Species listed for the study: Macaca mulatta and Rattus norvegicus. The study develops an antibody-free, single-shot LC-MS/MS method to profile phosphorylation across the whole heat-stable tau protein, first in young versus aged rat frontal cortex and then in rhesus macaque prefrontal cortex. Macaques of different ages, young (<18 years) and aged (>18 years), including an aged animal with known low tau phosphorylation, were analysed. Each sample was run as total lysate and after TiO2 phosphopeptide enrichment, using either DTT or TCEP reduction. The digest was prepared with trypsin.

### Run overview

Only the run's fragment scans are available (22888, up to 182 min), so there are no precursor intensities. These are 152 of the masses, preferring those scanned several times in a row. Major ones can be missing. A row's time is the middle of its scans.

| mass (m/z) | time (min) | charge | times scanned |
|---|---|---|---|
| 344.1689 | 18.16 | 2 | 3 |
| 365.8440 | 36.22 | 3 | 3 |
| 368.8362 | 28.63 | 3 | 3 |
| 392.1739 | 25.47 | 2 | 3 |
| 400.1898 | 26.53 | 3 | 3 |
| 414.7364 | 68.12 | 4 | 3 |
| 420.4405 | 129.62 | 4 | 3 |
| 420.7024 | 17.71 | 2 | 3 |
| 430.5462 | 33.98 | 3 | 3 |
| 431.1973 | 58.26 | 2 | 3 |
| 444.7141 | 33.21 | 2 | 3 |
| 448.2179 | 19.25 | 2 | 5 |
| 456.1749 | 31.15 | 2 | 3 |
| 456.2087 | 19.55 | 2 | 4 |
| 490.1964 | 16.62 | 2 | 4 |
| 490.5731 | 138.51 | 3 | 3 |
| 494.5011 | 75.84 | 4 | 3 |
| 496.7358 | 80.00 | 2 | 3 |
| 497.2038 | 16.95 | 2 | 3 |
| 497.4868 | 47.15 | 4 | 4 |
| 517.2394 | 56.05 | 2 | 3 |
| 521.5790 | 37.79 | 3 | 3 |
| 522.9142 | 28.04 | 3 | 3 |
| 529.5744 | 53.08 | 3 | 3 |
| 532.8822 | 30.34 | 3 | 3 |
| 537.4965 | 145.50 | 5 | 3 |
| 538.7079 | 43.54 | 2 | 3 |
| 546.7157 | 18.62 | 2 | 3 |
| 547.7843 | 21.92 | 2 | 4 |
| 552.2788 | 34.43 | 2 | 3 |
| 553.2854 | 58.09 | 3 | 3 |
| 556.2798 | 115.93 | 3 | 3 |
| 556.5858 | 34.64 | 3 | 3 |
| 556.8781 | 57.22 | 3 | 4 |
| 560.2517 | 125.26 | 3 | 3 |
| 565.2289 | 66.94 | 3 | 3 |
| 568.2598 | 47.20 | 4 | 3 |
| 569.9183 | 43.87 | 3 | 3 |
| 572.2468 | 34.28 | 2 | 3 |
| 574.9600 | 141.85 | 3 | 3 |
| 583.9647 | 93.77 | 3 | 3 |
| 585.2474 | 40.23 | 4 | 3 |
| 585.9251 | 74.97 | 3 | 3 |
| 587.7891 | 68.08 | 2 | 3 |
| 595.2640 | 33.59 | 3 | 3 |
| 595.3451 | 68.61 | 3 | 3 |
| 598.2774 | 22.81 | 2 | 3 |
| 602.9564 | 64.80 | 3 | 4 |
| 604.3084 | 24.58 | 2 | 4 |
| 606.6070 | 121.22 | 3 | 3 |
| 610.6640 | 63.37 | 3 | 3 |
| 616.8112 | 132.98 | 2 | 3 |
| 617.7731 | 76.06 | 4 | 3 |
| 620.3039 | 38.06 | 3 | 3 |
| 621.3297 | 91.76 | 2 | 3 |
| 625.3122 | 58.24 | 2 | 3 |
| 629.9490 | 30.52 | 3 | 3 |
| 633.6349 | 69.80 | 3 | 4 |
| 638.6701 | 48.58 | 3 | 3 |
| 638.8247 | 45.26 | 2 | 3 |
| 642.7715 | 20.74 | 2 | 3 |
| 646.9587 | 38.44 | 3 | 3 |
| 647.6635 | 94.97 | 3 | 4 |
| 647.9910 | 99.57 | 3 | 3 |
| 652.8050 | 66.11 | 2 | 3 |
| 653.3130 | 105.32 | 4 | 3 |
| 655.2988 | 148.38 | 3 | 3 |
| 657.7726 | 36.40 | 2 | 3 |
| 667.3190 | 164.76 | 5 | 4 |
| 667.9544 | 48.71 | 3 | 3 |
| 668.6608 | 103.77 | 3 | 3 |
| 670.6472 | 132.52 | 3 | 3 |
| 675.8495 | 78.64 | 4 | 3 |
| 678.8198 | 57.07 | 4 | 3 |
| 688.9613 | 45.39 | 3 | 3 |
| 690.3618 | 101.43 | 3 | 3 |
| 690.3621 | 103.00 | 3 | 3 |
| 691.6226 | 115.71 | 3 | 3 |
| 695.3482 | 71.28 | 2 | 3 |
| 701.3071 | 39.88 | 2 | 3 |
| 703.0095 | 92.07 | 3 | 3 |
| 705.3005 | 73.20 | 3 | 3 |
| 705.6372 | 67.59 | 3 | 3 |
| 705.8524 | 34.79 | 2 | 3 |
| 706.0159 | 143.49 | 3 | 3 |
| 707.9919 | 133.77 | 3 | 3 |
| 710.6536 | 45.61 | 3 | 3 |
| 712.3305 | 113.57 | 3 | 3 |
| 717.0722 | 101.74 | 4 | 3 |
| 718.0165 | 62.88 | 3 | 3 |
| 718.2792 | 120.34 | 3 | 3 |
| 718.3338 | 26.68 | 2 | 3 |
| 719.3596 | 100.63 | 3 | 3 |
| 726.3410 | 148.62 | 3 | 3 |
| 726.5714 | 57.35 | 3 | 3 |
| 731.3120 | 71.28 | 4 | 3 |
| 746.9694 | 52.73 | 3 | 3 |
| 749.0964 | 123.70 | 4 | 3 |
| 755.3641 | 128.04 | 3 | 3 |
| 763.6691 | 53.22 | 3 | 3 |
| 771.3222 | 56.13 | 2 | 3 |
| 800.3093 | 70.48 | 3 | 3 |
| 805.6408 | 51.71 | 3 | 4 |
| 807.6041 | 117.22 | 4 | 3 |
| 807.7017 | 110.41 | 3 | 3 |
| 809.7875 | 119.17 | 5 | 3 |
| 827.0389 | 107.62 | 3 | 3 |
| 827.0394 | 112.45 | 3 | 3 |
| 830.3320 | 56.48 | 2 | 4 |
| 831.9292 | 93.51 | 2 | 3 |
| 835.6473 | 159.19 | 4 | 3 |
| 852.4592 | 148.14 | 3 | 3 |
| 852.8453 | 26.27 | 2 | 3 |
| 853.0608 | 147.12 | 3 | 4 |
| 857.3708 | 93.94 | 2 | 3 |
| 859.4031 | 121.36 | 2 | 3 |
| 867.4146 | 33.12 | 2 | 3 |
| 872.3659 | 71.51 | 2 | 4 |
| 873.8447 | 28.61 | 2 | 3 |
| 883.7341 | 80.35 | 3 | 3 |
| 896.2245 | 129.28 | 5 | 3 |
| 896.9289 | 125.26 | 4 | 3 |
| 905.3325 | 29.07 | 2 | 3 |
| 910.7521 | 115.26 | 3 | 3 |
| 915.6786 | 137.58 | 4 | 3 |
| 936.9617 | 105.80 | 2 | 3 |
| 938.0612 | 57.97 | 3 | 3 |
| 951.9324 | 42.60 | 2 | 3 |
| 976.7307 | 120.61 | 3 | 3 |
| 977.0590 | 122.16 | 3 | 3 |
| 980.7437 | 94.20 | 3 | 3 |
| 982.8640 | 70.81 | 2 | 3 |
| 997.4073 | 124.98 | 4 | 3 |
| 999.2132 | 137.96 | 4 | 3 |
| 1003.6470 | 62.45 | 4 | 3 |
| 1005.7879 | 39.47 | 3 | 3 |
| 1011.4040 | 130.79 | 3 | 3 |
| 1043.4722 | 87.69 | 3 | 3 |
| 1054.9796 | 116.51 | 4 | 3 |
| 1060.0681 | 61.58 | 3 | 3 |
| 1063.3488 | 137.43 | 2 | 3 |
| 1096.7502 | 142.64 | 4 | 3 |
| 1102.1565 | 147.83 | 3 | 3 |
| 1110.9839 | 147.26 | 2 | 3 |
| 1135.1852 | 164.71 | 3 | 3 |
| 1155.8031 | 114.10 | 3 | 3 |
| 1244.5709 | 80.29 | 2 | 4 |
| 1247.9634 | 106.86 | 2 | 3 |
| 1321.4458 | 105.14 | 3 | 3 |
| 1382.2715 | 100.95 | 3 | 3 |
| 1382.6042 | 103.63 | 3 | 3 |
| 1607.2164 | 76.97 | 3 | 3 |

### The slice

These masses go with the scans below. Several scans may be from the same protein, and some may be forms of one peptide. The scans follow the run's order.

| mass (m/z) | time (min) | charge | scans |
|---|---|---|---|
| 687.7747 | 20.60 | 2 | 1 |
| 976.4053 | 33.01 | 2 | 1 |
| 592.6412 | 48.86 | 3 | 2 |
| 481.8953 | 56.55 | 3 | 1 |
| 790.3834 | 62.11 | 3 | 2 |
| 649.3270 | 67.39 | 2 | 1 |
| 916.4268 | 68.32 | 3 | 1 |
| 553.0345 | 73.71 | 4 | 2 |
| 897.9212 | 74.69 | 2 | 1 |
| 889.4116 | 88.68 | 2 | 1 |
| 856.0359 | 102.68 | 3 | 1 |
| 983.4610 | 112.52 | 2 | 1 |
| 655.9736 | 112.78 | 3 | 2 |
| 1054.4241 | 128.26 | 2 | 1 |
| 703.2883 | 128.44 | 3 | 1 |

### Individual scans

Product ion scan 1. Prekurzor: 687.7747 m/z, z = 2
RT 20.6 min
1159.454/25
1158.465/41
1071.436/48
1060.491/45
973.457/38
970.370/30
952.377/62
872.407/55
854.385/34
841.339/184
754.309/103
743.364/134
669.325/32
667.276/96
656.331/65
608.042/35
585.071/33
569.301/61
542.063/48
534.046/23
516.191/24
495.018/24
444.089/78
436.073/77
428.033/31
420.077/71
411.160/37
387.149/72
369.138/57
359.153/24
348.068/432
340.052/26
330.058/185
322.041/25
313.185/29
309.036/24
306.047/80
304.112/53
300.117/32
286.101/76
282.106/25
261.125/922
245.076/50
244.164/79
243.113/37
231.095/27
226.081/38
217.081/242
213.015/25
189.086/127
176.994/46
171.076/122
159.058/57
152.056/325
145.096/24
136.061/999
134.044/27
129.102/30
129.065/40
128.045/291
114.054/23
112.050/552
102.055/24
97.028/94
Marked peaks:
* 244.16 = y2
* 411.16 = y3
* 667.28 = y6
* 754.31 = y7
* 841.34 = y8
* 1071.44 = y10
* 1158.47 = y11
* 217.08 = b2
* 304.11 = b3
* 129.10 = y1-H2O
* 313.19 = y3-H3PO4
* 569.30 = y6-H3PO4
* 656.33 = y7-H3PO4
* 743.36 = y8-H3PO4
* 872.41 = y9-H3PO4
* 952.38 = y9-H2O
* 973.46 = y10-H3PO4
* 1060.49 = y11-H3PO4
* 286.10 = b3-H2O
* 387.15 = b4-H2O
* 516.19 = b5-H2O
* 189.09 = a2
* 102.06 = imm E
Sequences that fit:
1) TDSTESSGAQS(ph)PK	almost certain, 99%
From: Adenomatous polyposis coli protein (Apc, P70478, Rattus norvegicus)

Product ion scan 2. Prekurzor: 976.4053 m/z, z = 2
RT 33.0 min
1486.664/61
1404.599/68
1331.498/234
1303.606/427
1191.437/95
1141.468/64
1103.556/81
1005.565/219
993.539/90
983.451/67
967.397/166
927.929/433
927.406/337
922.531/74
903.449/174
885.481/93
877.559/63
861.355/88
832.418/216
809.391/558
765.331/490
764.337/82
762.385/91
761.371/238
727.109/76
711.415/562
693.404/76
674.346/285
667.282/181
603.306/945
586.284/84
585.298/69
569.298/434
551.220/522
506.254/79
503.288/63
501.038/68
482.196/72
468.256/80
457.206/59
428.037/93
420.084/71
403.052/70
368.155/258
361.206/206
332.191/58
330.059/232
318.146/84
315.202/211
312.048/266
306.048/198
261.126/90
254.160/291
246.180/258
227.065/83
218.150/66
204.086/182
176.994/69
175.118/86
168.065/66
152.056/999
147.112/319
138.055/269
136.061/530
Marked peaks:
* 147.11 = y1
* 218.15 = y2
* 332.19 = y3
* 506.25 = y5
* 603.31 = y6
* 674.35 = y7
* 761.37 = y8
* 832.42 = y9
* 903.45 = y10
* 1303.61 = y14
* 861.36 = y17 2+
* 368.16 = b3
* 482.20 = b4
* 1191.44 = b11
* 585.30 = y6-H2O
* 586.28 = y6-NH3
* 1486.66 = y16-H3PO4
* 551.22 = b5-H3PO4
* 1331.50 = b13-H2O
* 927.41 = p-H3PO4 2+
* 967.40 = p-H2O 2+
Sequences that fit:
1) TEHNS(ph)PSSEAASAPSSNAK	almost certain, 99%
From: Adenomatous polyposis coli protein (Apc, P70478, Rattus norvegicus)

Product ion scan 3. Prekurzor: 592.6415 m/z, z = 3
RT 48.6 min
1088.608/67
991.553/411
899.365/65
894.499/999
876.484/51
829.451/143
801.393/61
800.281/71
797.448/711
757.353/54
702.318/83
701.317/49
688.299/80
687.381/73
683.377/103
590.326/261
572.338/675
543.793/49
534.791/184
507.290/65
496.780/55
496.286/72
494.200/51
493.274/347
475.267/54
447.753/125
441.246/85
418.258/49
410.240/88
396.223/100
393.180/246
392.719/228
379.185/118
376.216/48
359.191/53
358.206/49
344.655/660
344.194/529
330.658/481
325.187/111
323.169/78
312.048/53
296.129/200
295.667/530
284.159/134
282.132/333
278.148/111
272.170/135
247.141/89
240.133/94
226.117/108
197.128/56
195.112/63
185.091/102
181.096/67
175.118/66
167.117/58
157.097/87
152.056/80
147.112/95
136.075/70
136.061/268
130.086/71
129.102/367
Marked peaks:
* 147.11 = y1
* 376.22 = y3
* 572.34 = y5
* 797.45 = y7
* 894.50 = y8
* 447.75 = y8 2+
* 991.55 = y9
* 496.29 = y9 2+
* 1088.61 = y10
* 494.20 = b4
* 296.13 = b5 2+
* 688.30 = b6
* 344.66 = b6 2+
* 393.18 = b7 2+
* 129.10 = y1-H2O
* 130.09 = y1-NH3
* 358.21 = y3-H2O
* 359.19 = y3-NH3
* 683.38 = y6-NH3
* 876.48 = y8-H2O
* 396.22 = b4-H3PO4
* 493.27 = b5-H3PO4
* 247.14 = b5-H3PO4 2+
* 590.33 = b6-H3PO4
* 295.67 = b6-H3PO4 2+
* 687.38 = b7-H3PO4
* 344.19 = b7-H3PO4 2+
* 392.72 = b8-H3PO4 2+
* 441.25 = b9-H3PO4 2+
* 167.12 = int PP-CO
* 195.11 = int PP
* 197.13 = int PV
* 226.12 = int PQ
* 323.17 = int PPQ
* 325.19 = int QPV
Sequences that fit:
1) S(ph)KTPPPPPPPQPVQTK	about even, 60%
2) SKT(ph)PPPPPPPQPVQTK	less likely, 35%
From: Adenomatous polyposis coli protein (Apc, P70478, Rattus norvegicus)

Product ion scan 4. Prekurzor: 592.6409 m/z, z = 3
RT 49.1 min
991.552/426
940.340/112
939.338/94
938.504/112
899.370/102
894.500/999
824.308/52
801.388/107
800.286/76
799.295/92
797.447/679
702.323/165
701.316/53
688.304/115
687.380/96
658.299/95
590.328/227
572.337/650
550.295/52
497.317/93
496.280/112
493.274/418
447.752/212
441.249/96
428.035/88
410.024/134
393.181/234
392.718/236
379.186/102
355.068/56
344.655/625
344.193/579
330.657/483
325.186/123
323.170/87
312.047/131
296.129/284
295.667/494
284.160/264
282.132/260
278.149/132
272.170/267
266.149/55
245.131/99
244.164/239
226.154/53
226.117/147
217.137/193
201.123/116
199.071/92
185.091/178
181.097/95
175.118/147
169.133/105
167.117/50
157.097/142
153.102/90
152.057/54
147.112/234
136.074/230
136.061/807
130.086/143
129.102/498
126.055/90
Marked peaks:
* 147.11 = y1
* 572.34 = y5
* 797.45 = y7
* 894.50 = y8
* 447.75 = y8 2+
* 991.55 = y9
* 496.28 = y9 2+
* 296.13 = b5 2+
* 688.30 = b6
* 344.66 = b6 2+
* 393.18 = b7 2+
* 129.10 = y1-H2O
* 130.09 = y1-NH3
* 493.27 = b5-H3PO4
* 590.33 = b6-H3PO4
* 295.67 = b6-H3PO4 2+
* 687.38 = b7-H3PO4
* 344.19 = b7-H3PO4 2+
* 392.72 = b8-H3PO4 2+
* 441.25 = b9-H3PO4 2+
* 226.12 = int PQ
* 323.17 = int PPQ
* 325.19 = int QPV
* 550.30 = int PQPVQ
Sequences that fit:
1) S(ph)KTPPPPPPPQPVQTK	about even, 60%
2) SKT(ph)PPPPPPPQPVQTK	less likely, 30%
From: Adenomatous polyposis coli protein (Apc, P70478, Rattus norvegicus)

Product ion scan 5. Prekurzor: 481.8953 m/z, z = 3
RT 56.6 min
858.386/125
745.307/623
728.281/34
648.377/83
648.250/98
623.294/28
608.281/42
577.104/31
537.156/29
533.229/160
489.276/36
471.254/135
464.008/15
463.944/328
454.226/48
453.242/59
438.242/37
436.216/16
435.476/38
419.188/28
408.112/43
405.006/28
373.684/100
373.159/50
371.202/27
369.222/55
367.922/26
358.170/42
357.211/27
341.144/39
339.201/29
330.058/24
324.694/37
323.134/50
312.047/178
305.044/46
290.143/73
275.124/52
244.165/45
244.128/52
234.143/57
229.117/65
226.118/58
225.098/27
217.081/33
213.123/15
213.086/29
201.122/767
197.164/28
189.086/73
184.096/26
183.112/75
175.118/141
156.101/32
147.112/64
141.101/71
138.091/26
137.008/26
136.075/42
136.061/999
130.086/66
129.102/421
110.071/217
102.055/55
Marked peaks:
* 175.12 = y1
* 290.14 = y2
* 419.19 = y3
* 533.23 = y4
* 648.25 = y5
* 745.31 = y6
* 373.16 = y6 2+
* 858.39 = y7
* 608.28 = y10 2+
* 229.12 = b2
* 728.28 = y6-NH3
* 201.12 = a2
* 357.21 = int DKL
* 358.17 = int NDK
* 471.25 = int LNDK
* 102.06 = imm E
Sequences that fit:
1) DLNDKLPDNEDR	almost certain, 99%
From: Adenomatous polyposis coli protein (Apc, P70478, Rattus norvegicus)

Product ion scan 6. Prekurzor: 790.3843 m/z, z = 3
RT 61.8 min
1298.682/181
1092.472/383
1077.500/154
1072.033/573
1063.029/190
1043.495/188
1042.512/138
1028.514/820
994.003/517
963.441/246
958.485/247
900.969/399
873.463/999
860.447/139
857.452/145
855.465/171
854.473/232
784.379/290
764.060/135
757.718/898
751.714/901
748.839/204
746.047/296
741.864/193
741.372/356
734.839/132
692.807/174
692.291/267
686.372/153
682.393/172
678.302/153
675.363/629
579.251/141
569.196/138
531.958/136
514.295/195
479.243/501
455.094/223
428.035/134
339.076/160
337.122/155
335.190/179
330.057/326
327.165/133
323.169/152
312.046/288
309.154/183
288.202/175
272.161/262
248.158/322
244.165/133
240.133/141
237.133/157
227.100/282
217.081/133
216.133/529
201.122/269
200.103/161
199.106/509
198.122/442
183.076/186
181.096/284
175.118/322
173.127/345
Marked peaks:
* 248.16 = y2
* 335.19 = y3
* 479.24 = y5
* 675.36 = y7
* 873.46 = y9
* 1298.68 = y13
* 857.45 = y17 2+
* 900.97 = y18 2+
* 958.49 = y19 2+
* 994.00 = y20 2+
* 1077.50 = y21 2+
* 216.13 = b2
* 569.20 = b5
* 692.29 = b13 2+
* 748.84 = b14 2+
* 1028.51 = y21-H3PO4 2+
* 1072.03 = y22-H3PO4 2+
* 198.12 = b2-H2O
* 199.11 = b2-NH3
* 1063.03 = b22-H3PO4 2+
* 757.72 = p-H3PO4 3+
* 784.38 = p-H2O 3+
Sequences that fit:
1) KSS(ph)ADSTSARPSQIPTPVGSSTK	highly likely, 95%
From: Adenomatous polyposis coli protein (Apc, P70478, Rattus norvegicus)

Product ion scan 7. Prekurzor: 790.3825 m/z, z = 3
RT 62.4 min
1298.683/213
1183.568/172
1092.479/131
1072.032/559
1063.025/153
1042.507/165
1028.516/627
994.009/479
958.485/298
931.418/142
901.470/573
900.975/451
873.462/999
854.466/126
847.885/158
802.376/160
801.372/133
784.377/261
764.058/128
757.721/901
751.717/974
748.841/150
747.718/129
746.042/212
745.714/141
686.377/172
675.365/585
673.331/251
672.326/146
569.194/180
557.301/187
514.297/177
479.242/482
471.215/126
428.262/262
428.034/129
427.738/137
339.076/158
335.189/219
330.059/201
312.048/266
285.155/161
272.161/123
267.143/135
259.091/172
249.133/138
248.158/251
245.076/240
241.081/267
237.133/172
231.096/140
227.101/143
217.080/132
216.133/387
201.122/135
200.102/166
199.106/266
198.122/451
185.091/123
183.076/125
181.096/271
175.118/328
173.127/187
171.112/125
Same precursor as scan 6. The peaks in common include scan 6's y3, y5, y7, y9, y13, y18 2+, y19 2+ and y20 2+.
Marked peaks:
* 248.16 = y2
* 335.19 = y3
* 479.24 = y5
* 675.37 = y7
* 873.46 = y9
* 1298.68 = y13
* 900.98 = y18 2+
* 958.49 = y19 2+
* 994.01 = y20 2+
* 216.13 = b2
* 569.19 = b5
* 748.84 = b14 2+
* 847.89 = b16 2+
* 1028.52 = y21-H3PO4 2+
* 1072.03 = y22-H3PO4 2+
* 198.12 = b2-H2O
* 199.11 = b2-NH3
* 285.16 = b3-H3PO4
* 471.22 = b5-H3PO4
* 1063.03 = b22-H3PO4 2+
* 757.72 = p-H3PO4 3+
* 784.38 = p-H2O 3+
* 185.09 = int PS
* 901.47 = y18 2+ iso1
Sequences that fit:
1) KSS(ph)ADSTSARPSQIPTPVGSSTK	highly likely, 90%
2) KS(ph)SADSTSARPSQIPTPVGSSTK	less likely, 5%
From: Adenomatous polyposis coli protein (Apc, P70478, Rattus norvegicus)

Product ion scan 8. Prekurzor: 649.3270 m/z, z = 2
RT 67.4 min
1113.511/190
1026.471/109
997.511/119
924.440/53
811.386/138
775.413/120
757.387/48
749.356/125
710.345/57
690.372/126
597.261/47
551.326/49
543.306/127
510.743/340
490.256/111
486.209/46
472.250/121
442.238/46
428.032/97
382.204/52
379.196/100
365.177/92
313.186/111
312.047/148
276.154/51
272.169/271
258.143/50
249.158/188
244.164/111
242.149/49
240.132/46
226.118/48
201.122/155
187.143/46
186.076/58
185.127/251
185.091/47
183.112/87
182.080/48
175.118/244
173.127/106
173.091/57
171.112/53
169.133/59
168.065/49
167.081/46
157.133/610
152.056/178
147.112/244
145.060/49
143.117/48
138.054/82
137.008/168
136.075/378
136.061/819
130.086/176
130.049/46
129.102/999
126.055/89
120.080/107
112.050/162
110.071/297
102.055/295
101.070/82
Marked peaks:
* 147.11 = y1
* 244.16 = y2
* 597.26 = y5
* 710.35 = y6
* 811.39 = y7
* 1026.47 = y10
* 1113.51 = y11
* 185.13 = b2
* 129.10 = y1-H2O
* 130.09 = y1-NH3
* 313.19 = y3-H3PO4
* 157.13 = a2
* 240.13 = int LSG-H2O
* 258.14 = int LSG
Sequences that fit:
1) ALSGSATLVSS(ph)PK	highly likely, 85%
2) ALSGSATLVS(ph)SPK	less likely, 10%
From: Transmembrane and coiled-coil domain family 2 (TMCC2, F7BGZ1, Macaca mulatta)

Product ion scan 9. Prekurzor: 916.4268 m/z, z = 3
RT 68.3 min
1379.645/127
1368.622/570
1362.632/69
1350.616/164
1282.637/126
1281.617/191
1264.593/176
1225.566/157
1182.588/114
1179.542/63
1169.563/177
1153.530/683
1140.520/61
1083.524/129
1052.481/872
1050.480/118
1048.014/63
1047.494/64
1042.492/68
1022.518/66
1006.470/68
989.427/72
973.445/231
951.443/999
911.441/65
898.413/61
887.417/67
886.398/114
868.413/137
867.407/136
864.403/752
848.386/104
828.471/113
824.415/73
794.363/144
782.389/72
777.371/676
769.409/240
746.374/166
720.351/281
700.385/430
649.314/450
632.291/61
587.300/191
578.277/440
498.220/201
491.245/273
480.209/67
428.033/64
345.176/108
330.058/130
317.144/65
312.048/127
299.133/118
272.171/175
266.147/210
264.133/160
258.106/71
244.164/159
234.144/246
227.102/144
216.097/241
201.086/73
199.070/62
Marked peaks:
* 234.14 = y2
* 491.25 = y5
* 578.28 = y6
* 649.31 = y7
* 720.35 = y8
* 777.37 = y9
* 864.40 = y10
* 951.44 = y11
* 1052.48 = y12
* 1153.53 = y13
* 1368.62 = y15
* 587.30 = b5
* 700.39 = b6
* 1379.65 = b12
* 848.39 = b15 2+
* 345.18 = y3-H2O
* 632.29 = y7-NH3
* 1350.62 = y15-H2O
* 769.41 = b7-H3PO4
* 1182.59 = b11-H3PO4
* 201.09 = int AE
* 216.10 = int TN
* 258.11 = int GAE
* 299.13 = int TNT-H2O
* 317.14 = int TNT
Sequences that fit:
1) IKESEIS(ph)PTNTVSQTTSSGAASGAESK	highly likely, 95%
From: Adenomatous polyposis coli protein (Apc, P70478, Rattus norvegicus)

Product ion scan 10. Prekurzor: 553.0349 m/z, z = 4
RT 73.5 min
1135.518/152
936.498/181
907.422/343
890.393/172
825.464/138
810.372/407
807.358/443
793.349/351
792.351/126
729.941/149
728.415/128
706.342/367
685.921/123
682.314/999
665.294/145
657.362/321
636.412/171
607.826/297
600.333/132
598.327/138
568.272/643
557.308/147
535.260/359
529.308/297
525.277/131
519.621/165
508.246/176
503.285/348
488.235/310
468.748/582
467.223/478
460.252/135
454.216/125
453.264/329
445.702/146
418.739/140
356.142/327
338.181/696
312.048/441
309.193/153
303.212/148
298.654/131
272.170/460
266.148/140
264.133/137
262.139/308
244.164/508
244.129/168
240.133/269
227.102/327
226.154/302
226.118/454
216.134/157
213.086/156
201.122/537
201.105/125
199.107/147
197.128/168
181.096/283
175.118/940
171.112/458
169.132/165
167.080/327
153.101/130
Marked peaks:
* 175.12 = y1
* 338.18 = y2
* 467.22 = y3
* 568.27 = y4
* 682.31 = y5
* 810.37 = y6
* 907.42 = y7
* 454.22 = y7 2+
* 1135.52 = y9
* 665.29 = y5-NH3
* 792.35 = y6-H2O
* 793.35 = y6-NH3
* 890.39 = y7-NH3
* 445.70 = y7-NH3 2+
Sequences that fit:
1) KKKPTS(ph)PVKPMPQNTEYR	more likely than not, 80%
2) KKKPT(ph)SPVKPMPQNTEYR	less likely, 10%
From: Adenomatous polyposis coli protein (Apc, P70478, Rattus norvegicus)

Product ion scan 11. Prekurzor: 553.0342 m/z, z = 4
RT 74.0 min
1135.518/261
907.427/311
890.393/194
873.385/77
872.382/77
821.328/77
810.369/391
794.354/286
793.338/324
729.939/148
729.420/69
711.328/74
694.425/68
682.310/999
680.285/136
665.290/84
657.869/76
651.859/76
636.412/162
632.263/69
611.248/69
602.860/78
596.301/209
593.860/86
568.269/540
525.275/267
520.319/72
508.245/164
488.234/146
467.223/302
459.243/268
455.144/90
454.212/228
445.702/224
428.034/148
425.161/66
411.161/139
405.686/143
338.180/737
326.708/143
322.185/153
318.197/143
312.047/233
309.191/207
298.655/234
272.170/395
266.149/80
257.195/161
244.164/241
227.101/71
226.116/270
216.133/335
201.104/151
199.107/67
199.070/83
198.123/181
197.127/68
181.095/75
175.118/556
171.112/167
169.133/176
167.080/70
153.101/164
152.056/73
Marked peaks:
* 175.12 = y1
* 338.18 = y2
* 467.22 = y3
* 568.27 = y4
* 682.31 = y5
* 810.37 = y6
* 405.69 = y6 2+
* 907.43 = y7
* 454.21 = y7 2+
* 1135.52 = y9
* 257.20 = b2
* 665.29 = y5-NH3
* 793.34 = y6-NH3
* 890.39 = y7-NH3
* 445.70 = y7-NH3 2+
* 326.71 = b6-H3PO4 2+
* 602.86 = b11-H3PO4 2+
* 169.13 = int PV-CO
* 171.11 = int PT-CO
* 181.10 = int PT-H2O
* 197.13 = int PV
* 198.12 = int PQ-CO
* 199.11 = int PT
* 226.12 = int PQ
Sequences that fit:
1) KKKPTS(ph)PVKPMPQNTEYR	highly likely, 90%
2) KKKPT(ph)SPVKPMPQNTEYR	less likely, 10%
From: Adenomatous polyposis coli protein (Apc, P70478, Rattus norvegicus)

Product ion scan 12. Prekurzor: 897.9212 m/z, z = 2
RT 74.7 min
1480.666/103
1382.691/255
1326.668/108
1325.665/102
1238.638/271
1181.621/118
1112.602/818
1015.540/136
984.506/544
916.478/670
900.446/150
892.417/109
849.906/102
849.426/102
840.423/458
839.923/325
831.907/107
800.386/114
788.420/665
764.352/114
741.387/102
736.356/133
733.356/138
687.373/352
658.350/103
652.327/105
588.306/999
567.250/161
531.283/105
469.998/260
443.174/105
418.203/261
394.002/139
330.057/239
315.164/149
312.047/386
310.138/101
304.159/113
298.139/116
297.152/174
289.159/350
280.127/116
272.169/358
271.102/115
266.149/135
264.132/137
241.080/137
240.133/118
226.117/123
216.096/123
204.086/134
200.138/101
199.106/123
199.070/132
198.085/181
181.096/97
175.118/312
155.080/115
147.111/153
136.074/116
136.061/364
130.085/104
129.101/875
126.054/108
Marked peaks:
* 175.12 = y1
* 289.16 = y2
* 418.20 = y3
* 531.28 = y4
* 588.31 = y5
* 687.37 = y6
* 788.42 = y7
* 916.48 = y8
* 1015.54 = y9
* 1112.60 = y10
* 1480.67 = y14
* 216.10 = b2
* 315.16 = b3
* 1181.62 = y11-H3PO4
* 1238.64 = y12-H3PO4
* 1325.67 = y13-H3PO4
* 1382.69 = y14-H3PO4
* 741.39 = y15-H3PO4 2+
* 198.09 = b2-H2O
* 199.07 = b2-NH3
* 297.15 = b3-H2O
* 298.14 = b3-NH3
* 1326.67 = y13-H3PO4 iso1
Sequences that fit:
1) QSVGSGS(ph)PVQTVGLENR	almost certain, 98%
From: Adenomatous polyposis coli protein (Apc, P70478, Rattus norvegicus)

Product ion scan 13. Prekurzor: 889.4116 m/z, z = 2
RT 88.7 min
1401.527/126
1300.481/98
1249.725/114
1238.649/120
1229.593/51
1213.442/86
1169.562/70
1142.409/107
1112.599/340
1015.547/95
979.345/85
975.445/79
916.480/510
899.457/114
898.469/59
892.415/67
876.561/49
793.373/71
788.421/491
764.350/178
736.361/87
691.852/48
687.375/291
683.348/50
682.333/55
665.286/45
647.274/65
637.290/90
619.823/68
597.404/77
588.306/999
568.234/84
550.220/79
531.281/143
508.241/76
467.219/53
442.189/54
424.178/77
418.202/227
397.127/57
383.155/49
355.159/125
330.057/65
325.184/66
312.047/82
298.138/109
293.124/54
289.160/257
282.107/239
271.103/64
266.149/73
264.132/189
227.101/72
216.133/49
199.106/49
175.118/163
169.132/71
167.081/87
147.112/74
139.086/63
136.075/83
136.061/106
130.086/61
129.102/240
Against scan 12, the neutral mass is about 17.02 Da lighter. Shared peaks include that scan's y3, y4, y5, y6, y7, y8, y9 and y10. Moved by the same mass: that scan's b3 to 298.14.
Marked peaks:
* 175.12 = y1
* 289.16 = y2
* 418.20 = y3
* 531.28 = y4
* 588.31 = y5
* 687.38 = y6
* 788.42 = y7
* 916.48 = y8
* 1015.55 = y9
* 1112.60 = y10
* 298.14 = b3
* 355.16 = b4
* 442.19 = b5
* 898.47 = y8-H2O
* 899.46 = y8-NH3
* 1238.65 = y12-H3PO4
* 619.82 = y12-H3PO4 2+
* 691.85 = y14-H3PO4 2+
* 424.18 = b5-H2O
* 568.23 = b7-H3PO4
* 665.29 = b8-H3PO4
* 764.35 = b9-H3PO4
* 892.42 = b10-H3PO4
* 325.18 = int PVQ
Sequences that fit:
1) (pyro)-QSVGSGS(ph)PVQTVGLENR	almost certain, 99%
From: Adenomatous polyposis coli protein (Apc, P70478, Rattus norvegicus)

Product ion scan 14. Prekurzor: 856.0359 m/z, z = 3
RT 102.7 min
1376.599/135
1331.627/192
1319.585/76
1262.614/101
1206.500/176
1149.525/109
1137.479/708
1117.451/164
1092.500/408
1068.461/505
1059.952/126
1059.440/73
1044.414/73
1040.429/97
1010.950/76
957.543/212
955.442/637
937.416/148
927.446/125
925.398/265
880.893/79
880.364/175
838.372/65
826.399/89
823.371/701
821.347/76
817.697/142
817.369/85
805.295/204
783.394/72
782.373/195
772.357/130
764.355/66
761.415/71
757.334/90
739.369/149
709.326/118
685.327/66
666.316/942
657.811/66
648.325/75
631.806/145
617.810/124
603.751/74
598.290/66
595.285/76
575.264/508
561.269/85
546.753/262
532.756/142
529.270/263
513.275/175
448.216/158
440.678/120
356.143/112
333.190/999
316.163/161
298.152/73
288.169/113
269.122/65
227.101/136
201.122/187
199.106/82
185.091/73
Marked peaks:
* 333.19 = y2
* 448.22 = y3
* 595.29 = y4
* 709.33 = y5
* 838.37 = y6
* 925.40 = y7
* 1040.43 = y8
* 1137.48 = y9
* 513.28 = b4
* 739.37 = b6
* 826.40 = b7
* 955.44 = b8
* 1092.50 = b9
* 546.75 = b9 2+
* 1149.53 = b10
* 575.26 = b10 2+
* 1262.61 = b11
* 631.81 = b11 2+
* 821.35 = b14 2+
* 1117.45 = b19 2+
* 316.16 = y2-NH3
* 1206.50 = y10-H3PO4
* 603.75 = y10-H3PO4 2+
* 1319.59 = y11-H3PO4
* 1376.60 = y12-H3PO4
* 757.33 = y13-H3PO4 2+
* 1331.63 = b12-H3PO4
* 666.32 = b12-H3PO4 2+
* 772.36 = b14-H3PO4 2+
* 937.42 = b17-H3PO4 2+
* 1010.95 = b18-H3PO4 2+
* 1068.46 = b19-H3PO4 2+
* 201.12 = a2
* 927.45 = a8
* 823.37 = p-H3PO4 3+
* 199.11 = int PE-CO
* 227.10 = int PE
Sequences that fit:
1) DIQRPESEHGLS(ph)PDSENFDWK	almost certain, 99%
From: Adenomatous polyposis coli protein (Apc, P70478, Rattus norvegicus)

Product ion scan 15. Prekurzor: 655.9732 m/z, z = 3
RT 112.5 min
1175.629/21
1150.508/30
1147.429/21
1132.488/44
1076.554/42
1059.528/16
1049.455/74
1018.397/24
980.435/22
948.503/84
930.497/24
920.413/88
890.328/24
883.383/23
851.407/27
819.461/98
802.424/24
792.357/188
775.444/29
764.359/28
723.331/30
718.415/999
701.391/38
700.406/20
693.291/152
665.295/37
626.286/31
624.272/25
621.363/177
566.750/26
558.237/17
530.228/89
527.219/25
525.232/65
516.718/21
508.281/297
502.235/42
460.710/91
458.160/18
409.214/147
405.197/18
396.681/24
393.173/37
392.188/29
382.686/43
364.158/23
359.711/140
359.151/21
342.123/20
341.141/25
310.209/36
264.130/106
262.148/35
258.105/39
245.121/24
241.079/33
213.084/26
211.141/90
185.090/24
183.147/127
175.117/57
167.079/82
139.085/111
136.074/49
Marked peaks:
* 175.12 = y1
* 262.15 = y2
* 409.21 = y3
* 508.28 = y4
* 621.36 = y5
* 718.42 = y6
* 359.71 = y6 2+
* 819.46 = y7
* 948.50 = y8
* 1076.55 = y9
* 1175.63 = y10
* 890.33 = b7
* 1018.40 = b8
* 1147.43 = b9
* 245.12 = y2-NH3
* 392.19 = y3-NH3
* 700.41 = y6-H2O
* 701.39 = y6-NH3
* 930.50 = y8-H2O
* 1059.53 = y9-NH3
* 167.08 = b2-H3PO4
* 264.13 = b3-H3PO4
* 393.17 = b4-H3PO4
* 530.23 = b5-H3PO4
* 693.29 = b6-H3PO4
* 792.36 = b7-H3PO4
* 396.68 = b7-H3PO4 2+
* 920.41 = b8-H3PO4
* 460.71 = b8-H3PO4 2+
* 1049.46 = b9-H3PO4
* 525.23 = b9-H3PO4 2+
* 1150.51 = b10-H3PO4
* 183.15 = int PL-CO
* 211.14 = int PL
* 258.11 = int QE
* 310.21 = int PLV
* 341.14 = int QET-H2O
* 359.15 = int QET
* 364.16 = int PEH
* 527.22 = int PEHY
* 624.27 = int PPEHY
* 626.29 = int PEHYV
* 723.33 = int PPEHYV
* 136.07 = imm Y
Sequences that fit:
1) S(ph)PPEHYVQETPLVFSR	almost certain, 99%
From: Adenomatous polyposis coli protein (Apc, P70478, Rattus norvegicus)

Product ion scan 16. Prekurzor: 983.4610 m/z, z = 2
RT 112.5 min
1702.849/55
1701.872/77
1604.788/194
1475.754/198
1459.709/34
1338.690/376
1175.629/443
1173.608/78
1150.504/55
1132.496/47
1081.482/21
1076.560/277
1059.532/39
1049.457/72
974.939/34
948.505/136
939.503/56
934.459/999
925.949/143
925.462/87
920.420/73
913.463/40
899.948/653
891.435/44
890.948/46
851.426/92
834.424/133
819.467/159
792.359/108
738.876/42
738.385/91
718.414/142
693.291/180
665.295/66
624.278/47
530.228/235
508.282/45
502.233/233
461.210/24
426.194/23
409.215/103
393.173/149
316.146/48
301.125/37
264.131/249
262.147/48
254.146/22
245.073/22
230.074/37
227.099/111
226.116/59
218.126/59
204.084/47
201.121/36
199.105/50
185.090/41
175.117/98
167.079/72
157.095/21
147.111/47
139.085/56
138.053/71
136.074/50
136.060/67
Same neutral mass as scan 15, in a different charge state and at about the same time. Shared peaks include scan 15's y2, y3, y4, y6, y7, y8, y9 and y10.
Marked peaks:
* 175.12 = y1
* 262.15 = y2
* 409.22 = y3
* 508.28 = y4
* 718.41 = y6
* 819.47 = y7
* 948.51 = y8
* 1076.56 = y9
* 1175.63 = y10
* 1338.69 = y11
* 1475.75 = y12
* 1604.79 = y13
* 851.43 = y14 2+
* 899.95 = y15 2+
* 1059.53 = y9-NH3
* 890.95 = y15-H2O 2+
* 891.44 = y15-NH3 2+
* 167.08 = b2-H3PO4
* 264.13 = b3-H3PO4
* 393.17 = b4-H3PO4
* 530.23 = b5-H3PO4
* 693.29 = b6-H3PO4
* 792.36 = b7-H3PO4
* 920.42 = b8-H3PO4
* 1049.46 = b9-H3PO4
* 1150.50 = b10-H3PO4
* 624.28 = b11-H3PO4 2+
* 1459.71 = b13-H3PO4
* 934.46 = p-H3PO4 2+
* 974.94 = p-NH3 2+
* 199.11 = int TP
* 227.10 = int PE
* 301.13 = int HY
* 461.21 = int PPEH
* 136.07 = imm Y
Sequences that fit:
1) S(ph)PPEHYVQETPLVFSR	almost certain, 99%
From: Adenomatous polyposis coli protein (Apc, P70478, Rattus norvegicus)

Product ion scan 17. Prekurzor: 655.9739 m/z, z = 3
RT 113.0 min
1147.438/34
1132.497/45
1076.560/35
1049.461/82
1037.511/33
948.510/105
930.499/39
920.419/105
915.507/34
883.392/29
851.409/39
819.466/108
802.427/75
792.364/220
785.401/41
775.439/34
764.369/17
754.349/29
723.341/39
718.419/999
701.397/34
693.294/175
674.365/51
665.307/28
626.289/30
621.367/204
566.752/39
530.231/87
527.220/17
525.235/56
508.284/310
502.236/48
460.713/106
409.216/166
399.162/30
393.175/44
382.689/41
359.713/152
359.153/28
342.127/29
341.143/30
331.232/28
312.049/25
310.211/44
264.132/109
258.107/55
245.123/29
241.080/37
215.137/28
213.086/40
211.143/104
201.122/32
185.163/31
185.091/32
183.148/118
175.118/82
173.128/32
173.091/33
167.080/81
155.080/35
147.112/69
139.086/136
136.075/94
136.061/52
Same precursor as scan 15. Recurring here: that scan's y3, y4, y5, y6, y6 2+, y7, y8 and y9.
Marked peaks:
* 175.12 = y1
* 409.22 = y3
* 508.28 = y4
* 621.37 = y5
* 718.42 = y6
* 359.71 = y6 2+
* 819.47 = y7
* 948.51 = y8
* 1076.56 = y9
* 1147.44 = b9
* 245.12 = y2-NH3
* 701.40 = y6-NH3
* 930.50 = y8-H2O
* 167.08 = b2-H3PO4
* 264.13 = b3-H3PO4
* 393.18 = b4-H3PO4
* 530.23 = b5-H3PO4
* 693.29 = b6-H3PO4
* 792.36 = b7-H3PO4
* 920.42 = b8-H3PO4
* 460.71 = b8-H3PO4 2+
* 1049.46 = b9-H3PO4
* 525.24 = b9-H3PO4 2+
* 183.15 = int PL-CO
* 211.14 = int PL
* 258.11 = int QE
* 310.21 = int PLV
* 341.14 = int QET-H2O
* 359.15 = int QET
* 527.22 = int PEHY
* 626.29 = int PEHYV
* 723.34 = int PPEHYV
* 754.35 = int PEHYVQ
* 136.08 = imm Y
Sequences that fit:
1) S(ph)PPEHYVQETPLVFSR	almost certain, 99%
From: Adenomatous polyposis coli protein (Apc, P70478, Rattus norvegicus)

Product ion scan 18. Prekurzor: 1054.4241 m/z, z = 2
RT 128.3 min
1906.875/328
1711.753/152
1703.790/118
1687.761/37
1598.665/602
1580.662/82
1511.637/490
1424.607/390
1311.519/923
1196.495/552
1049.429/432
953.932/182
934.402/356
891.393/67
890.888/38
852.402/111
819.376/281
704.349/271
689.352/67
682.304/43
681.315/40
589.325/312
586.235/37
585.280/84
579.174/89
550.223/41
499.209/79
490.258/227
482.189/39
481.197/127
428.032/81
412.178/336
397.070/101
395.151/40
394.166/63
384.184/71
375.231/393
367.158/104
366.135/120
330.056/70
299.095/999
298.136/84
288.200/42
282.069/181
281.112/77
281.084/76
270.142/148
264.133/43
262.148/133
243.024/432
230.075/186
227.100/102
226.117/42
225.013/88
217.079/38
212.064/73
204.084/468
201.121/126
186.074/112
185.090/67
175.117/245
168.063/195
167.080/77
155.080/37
Marked peaks:
* 175.12 = y1
* 262.15 = y2
* 375.23 = y3
* 490.26 = y4
* 589.33 = y5
* 704.35 = y6
* 819.38 = y7
* 934.40 = y8
* 1049.43 = y9
* 1196.50 = y10
* 1311.52 = y11
* 1424.61 = y12
* 1511.64 = y13
* 1598.67 = y14
* 1711.75 = y15
* 230.08 = b2
* 397.07 = b3
* 1580.66 = y14-H2O
* 890.89 = y16-H3PO4 2+
* 212.06 = b2-H2O
* 299.10 = b3-H3PO4
* 412.18 = b4-H3PO4
* 499.21 = b5-H3PO4
* 579.17 = b5-H2O
* 586.24 = b6-H3PO4
* 201.12 = int LS
* 281.08 = int S(ph)L
* 891.39 = y16-H3PO4 2+ iso1
Sequences that fit:
1) NDS(ph)LSSLDFDDDDVDLSR	almost certain, 99%
From: Adenomatous polyposis coli protein (Apc, P70478, Rattus norvegicus)

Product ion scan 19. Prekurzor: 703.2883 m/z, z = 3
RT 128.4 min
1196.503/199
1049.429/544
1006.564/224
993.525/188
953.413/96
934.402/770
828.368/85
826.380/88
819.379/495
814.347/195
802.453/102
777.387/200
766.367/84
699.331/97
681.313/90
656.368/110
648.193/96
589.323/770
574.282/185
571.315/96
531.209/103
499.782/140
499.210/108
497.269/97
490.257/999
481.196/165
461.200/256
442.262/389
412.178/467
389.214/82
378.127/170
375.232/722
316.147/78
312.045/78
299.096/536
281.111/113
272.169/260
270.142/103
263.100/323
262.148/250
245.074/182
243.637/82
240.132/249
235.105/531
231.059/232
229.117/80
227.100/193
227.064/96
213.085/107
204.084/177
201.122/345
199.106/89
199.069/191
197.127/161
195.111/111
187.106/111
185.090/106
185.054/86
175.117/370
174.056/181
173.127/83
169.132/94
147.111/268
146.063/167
The same neutral mass as scan 18, at another charge and at about the same time. A modification may sit on another residue here, which would move the fragments between the two sites. Recurring here: scan 18's y2, y3, y4, y5, y7, y8, y9 and y10.
Marked peaks:
* 175.12 = y1
* 262.15 = y2
* 375.23 = y3
* 490.26 = y4
* 589.32 = y5
* 819.38 = y7
* 934.40 = y8
* 1049.43 = y9
* 1196.50 = y10
* 571.32 = y5-H2O
* 299.10 = b3-H2O
* 412.18 = b4-H2O
* 499.21 = b5-H2O
* 699.33 = b7-H3PO4
* 814.35 = b8-H3PO4
* 173.13 = int SL-CO
* 201.12 = int SL
* 229.12 = int LD
* 231.06 = int DD
* 235.11 = int DF-CO
* 263.10 = int DF
* 316.15 = int DSL
* 378.13 = int DFD
Sequences that fit:
1) NDSLSS(ph)LDFDDDDVDLSR	more likely than not, 65%
2) NDS(ph)LSSLDFDDDDVDLSR	less likely, 20%
3) NDSLS(ph)SLDFDDDDVDLSR	less likely, 5%
From: Adenomatous polyposis coli protein (Apc, P70478, Rattus norvegicus)

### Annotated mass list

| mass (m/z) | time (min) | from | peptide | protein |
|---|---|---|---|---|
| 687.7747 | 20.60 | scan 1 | TDSTESSGAQS(ph)PK | Apc |
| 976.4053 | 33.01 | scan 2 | TEHNS(ph)PSSEAASAPSSNAK | Apc |
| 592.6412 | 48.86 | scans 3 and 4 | S(ph)KTPPPPPPPQPVQTK (site uncertain) | Apc |
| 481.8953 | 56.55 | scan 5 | DLNDKLPDNEDR | Apc |
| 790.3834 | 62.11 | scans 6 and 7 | KSS(ph)ADSTSARPSQIPTPVGSSTK | Apc |
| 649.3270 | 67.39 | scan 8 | ALSGSATLVSS(ph)PK (site uncertain) | TMCC2 |
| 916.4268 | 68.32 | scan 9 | IKESEIS(ph)PTNTVSQTTSSGAASGAESK | Apc |
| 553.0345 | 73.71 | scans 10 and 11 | KKKPTS(ph)PVKPMPQNTEYR (site uncertain) | Apc |
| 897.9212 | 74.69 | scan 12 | QSVGSGS(ph)PVQTVGLENR | Apc |
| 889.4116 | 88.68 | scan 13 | (pyro)-QSVGSGS(ph)PVQTVGLENR | Apc |
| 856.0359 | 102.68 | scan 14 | DIQRPESEHGLS(ph)PDSENFDWK | Apc |
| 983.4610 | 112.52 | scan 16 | S(ph)PPEHYVQETPLVFSR | Apc |
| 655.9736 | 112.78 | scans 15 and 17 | S(ph)PPEHYVQETPLVFSR | Apc |
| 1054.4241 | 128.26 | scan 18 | NDS(ph)LSSLDFDDDDVDLSR | Apc |
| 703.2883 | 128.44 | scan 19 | NDSLSS(ph)LDFDDDDVDLSR (site uncertain) | Apc |

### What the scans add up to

- Scans 1, 2, 3, 4, 5, 6, 7, 9, 10, 11, 12, 13, 14, 15, 16, 17, 18 and 19: 11 peptides of Adenomatous polyposis coli protein (Apc, P70478, Rattus norvegicus). These scans cover residues 1206-1224, 1368-1383, 1433-1448, 1767-1784, 1820-1831, 1857-1874, 2081-2101, 2615-2641, 2704-2720, 2791-2813 and 2819-2831 of its 2842 residues.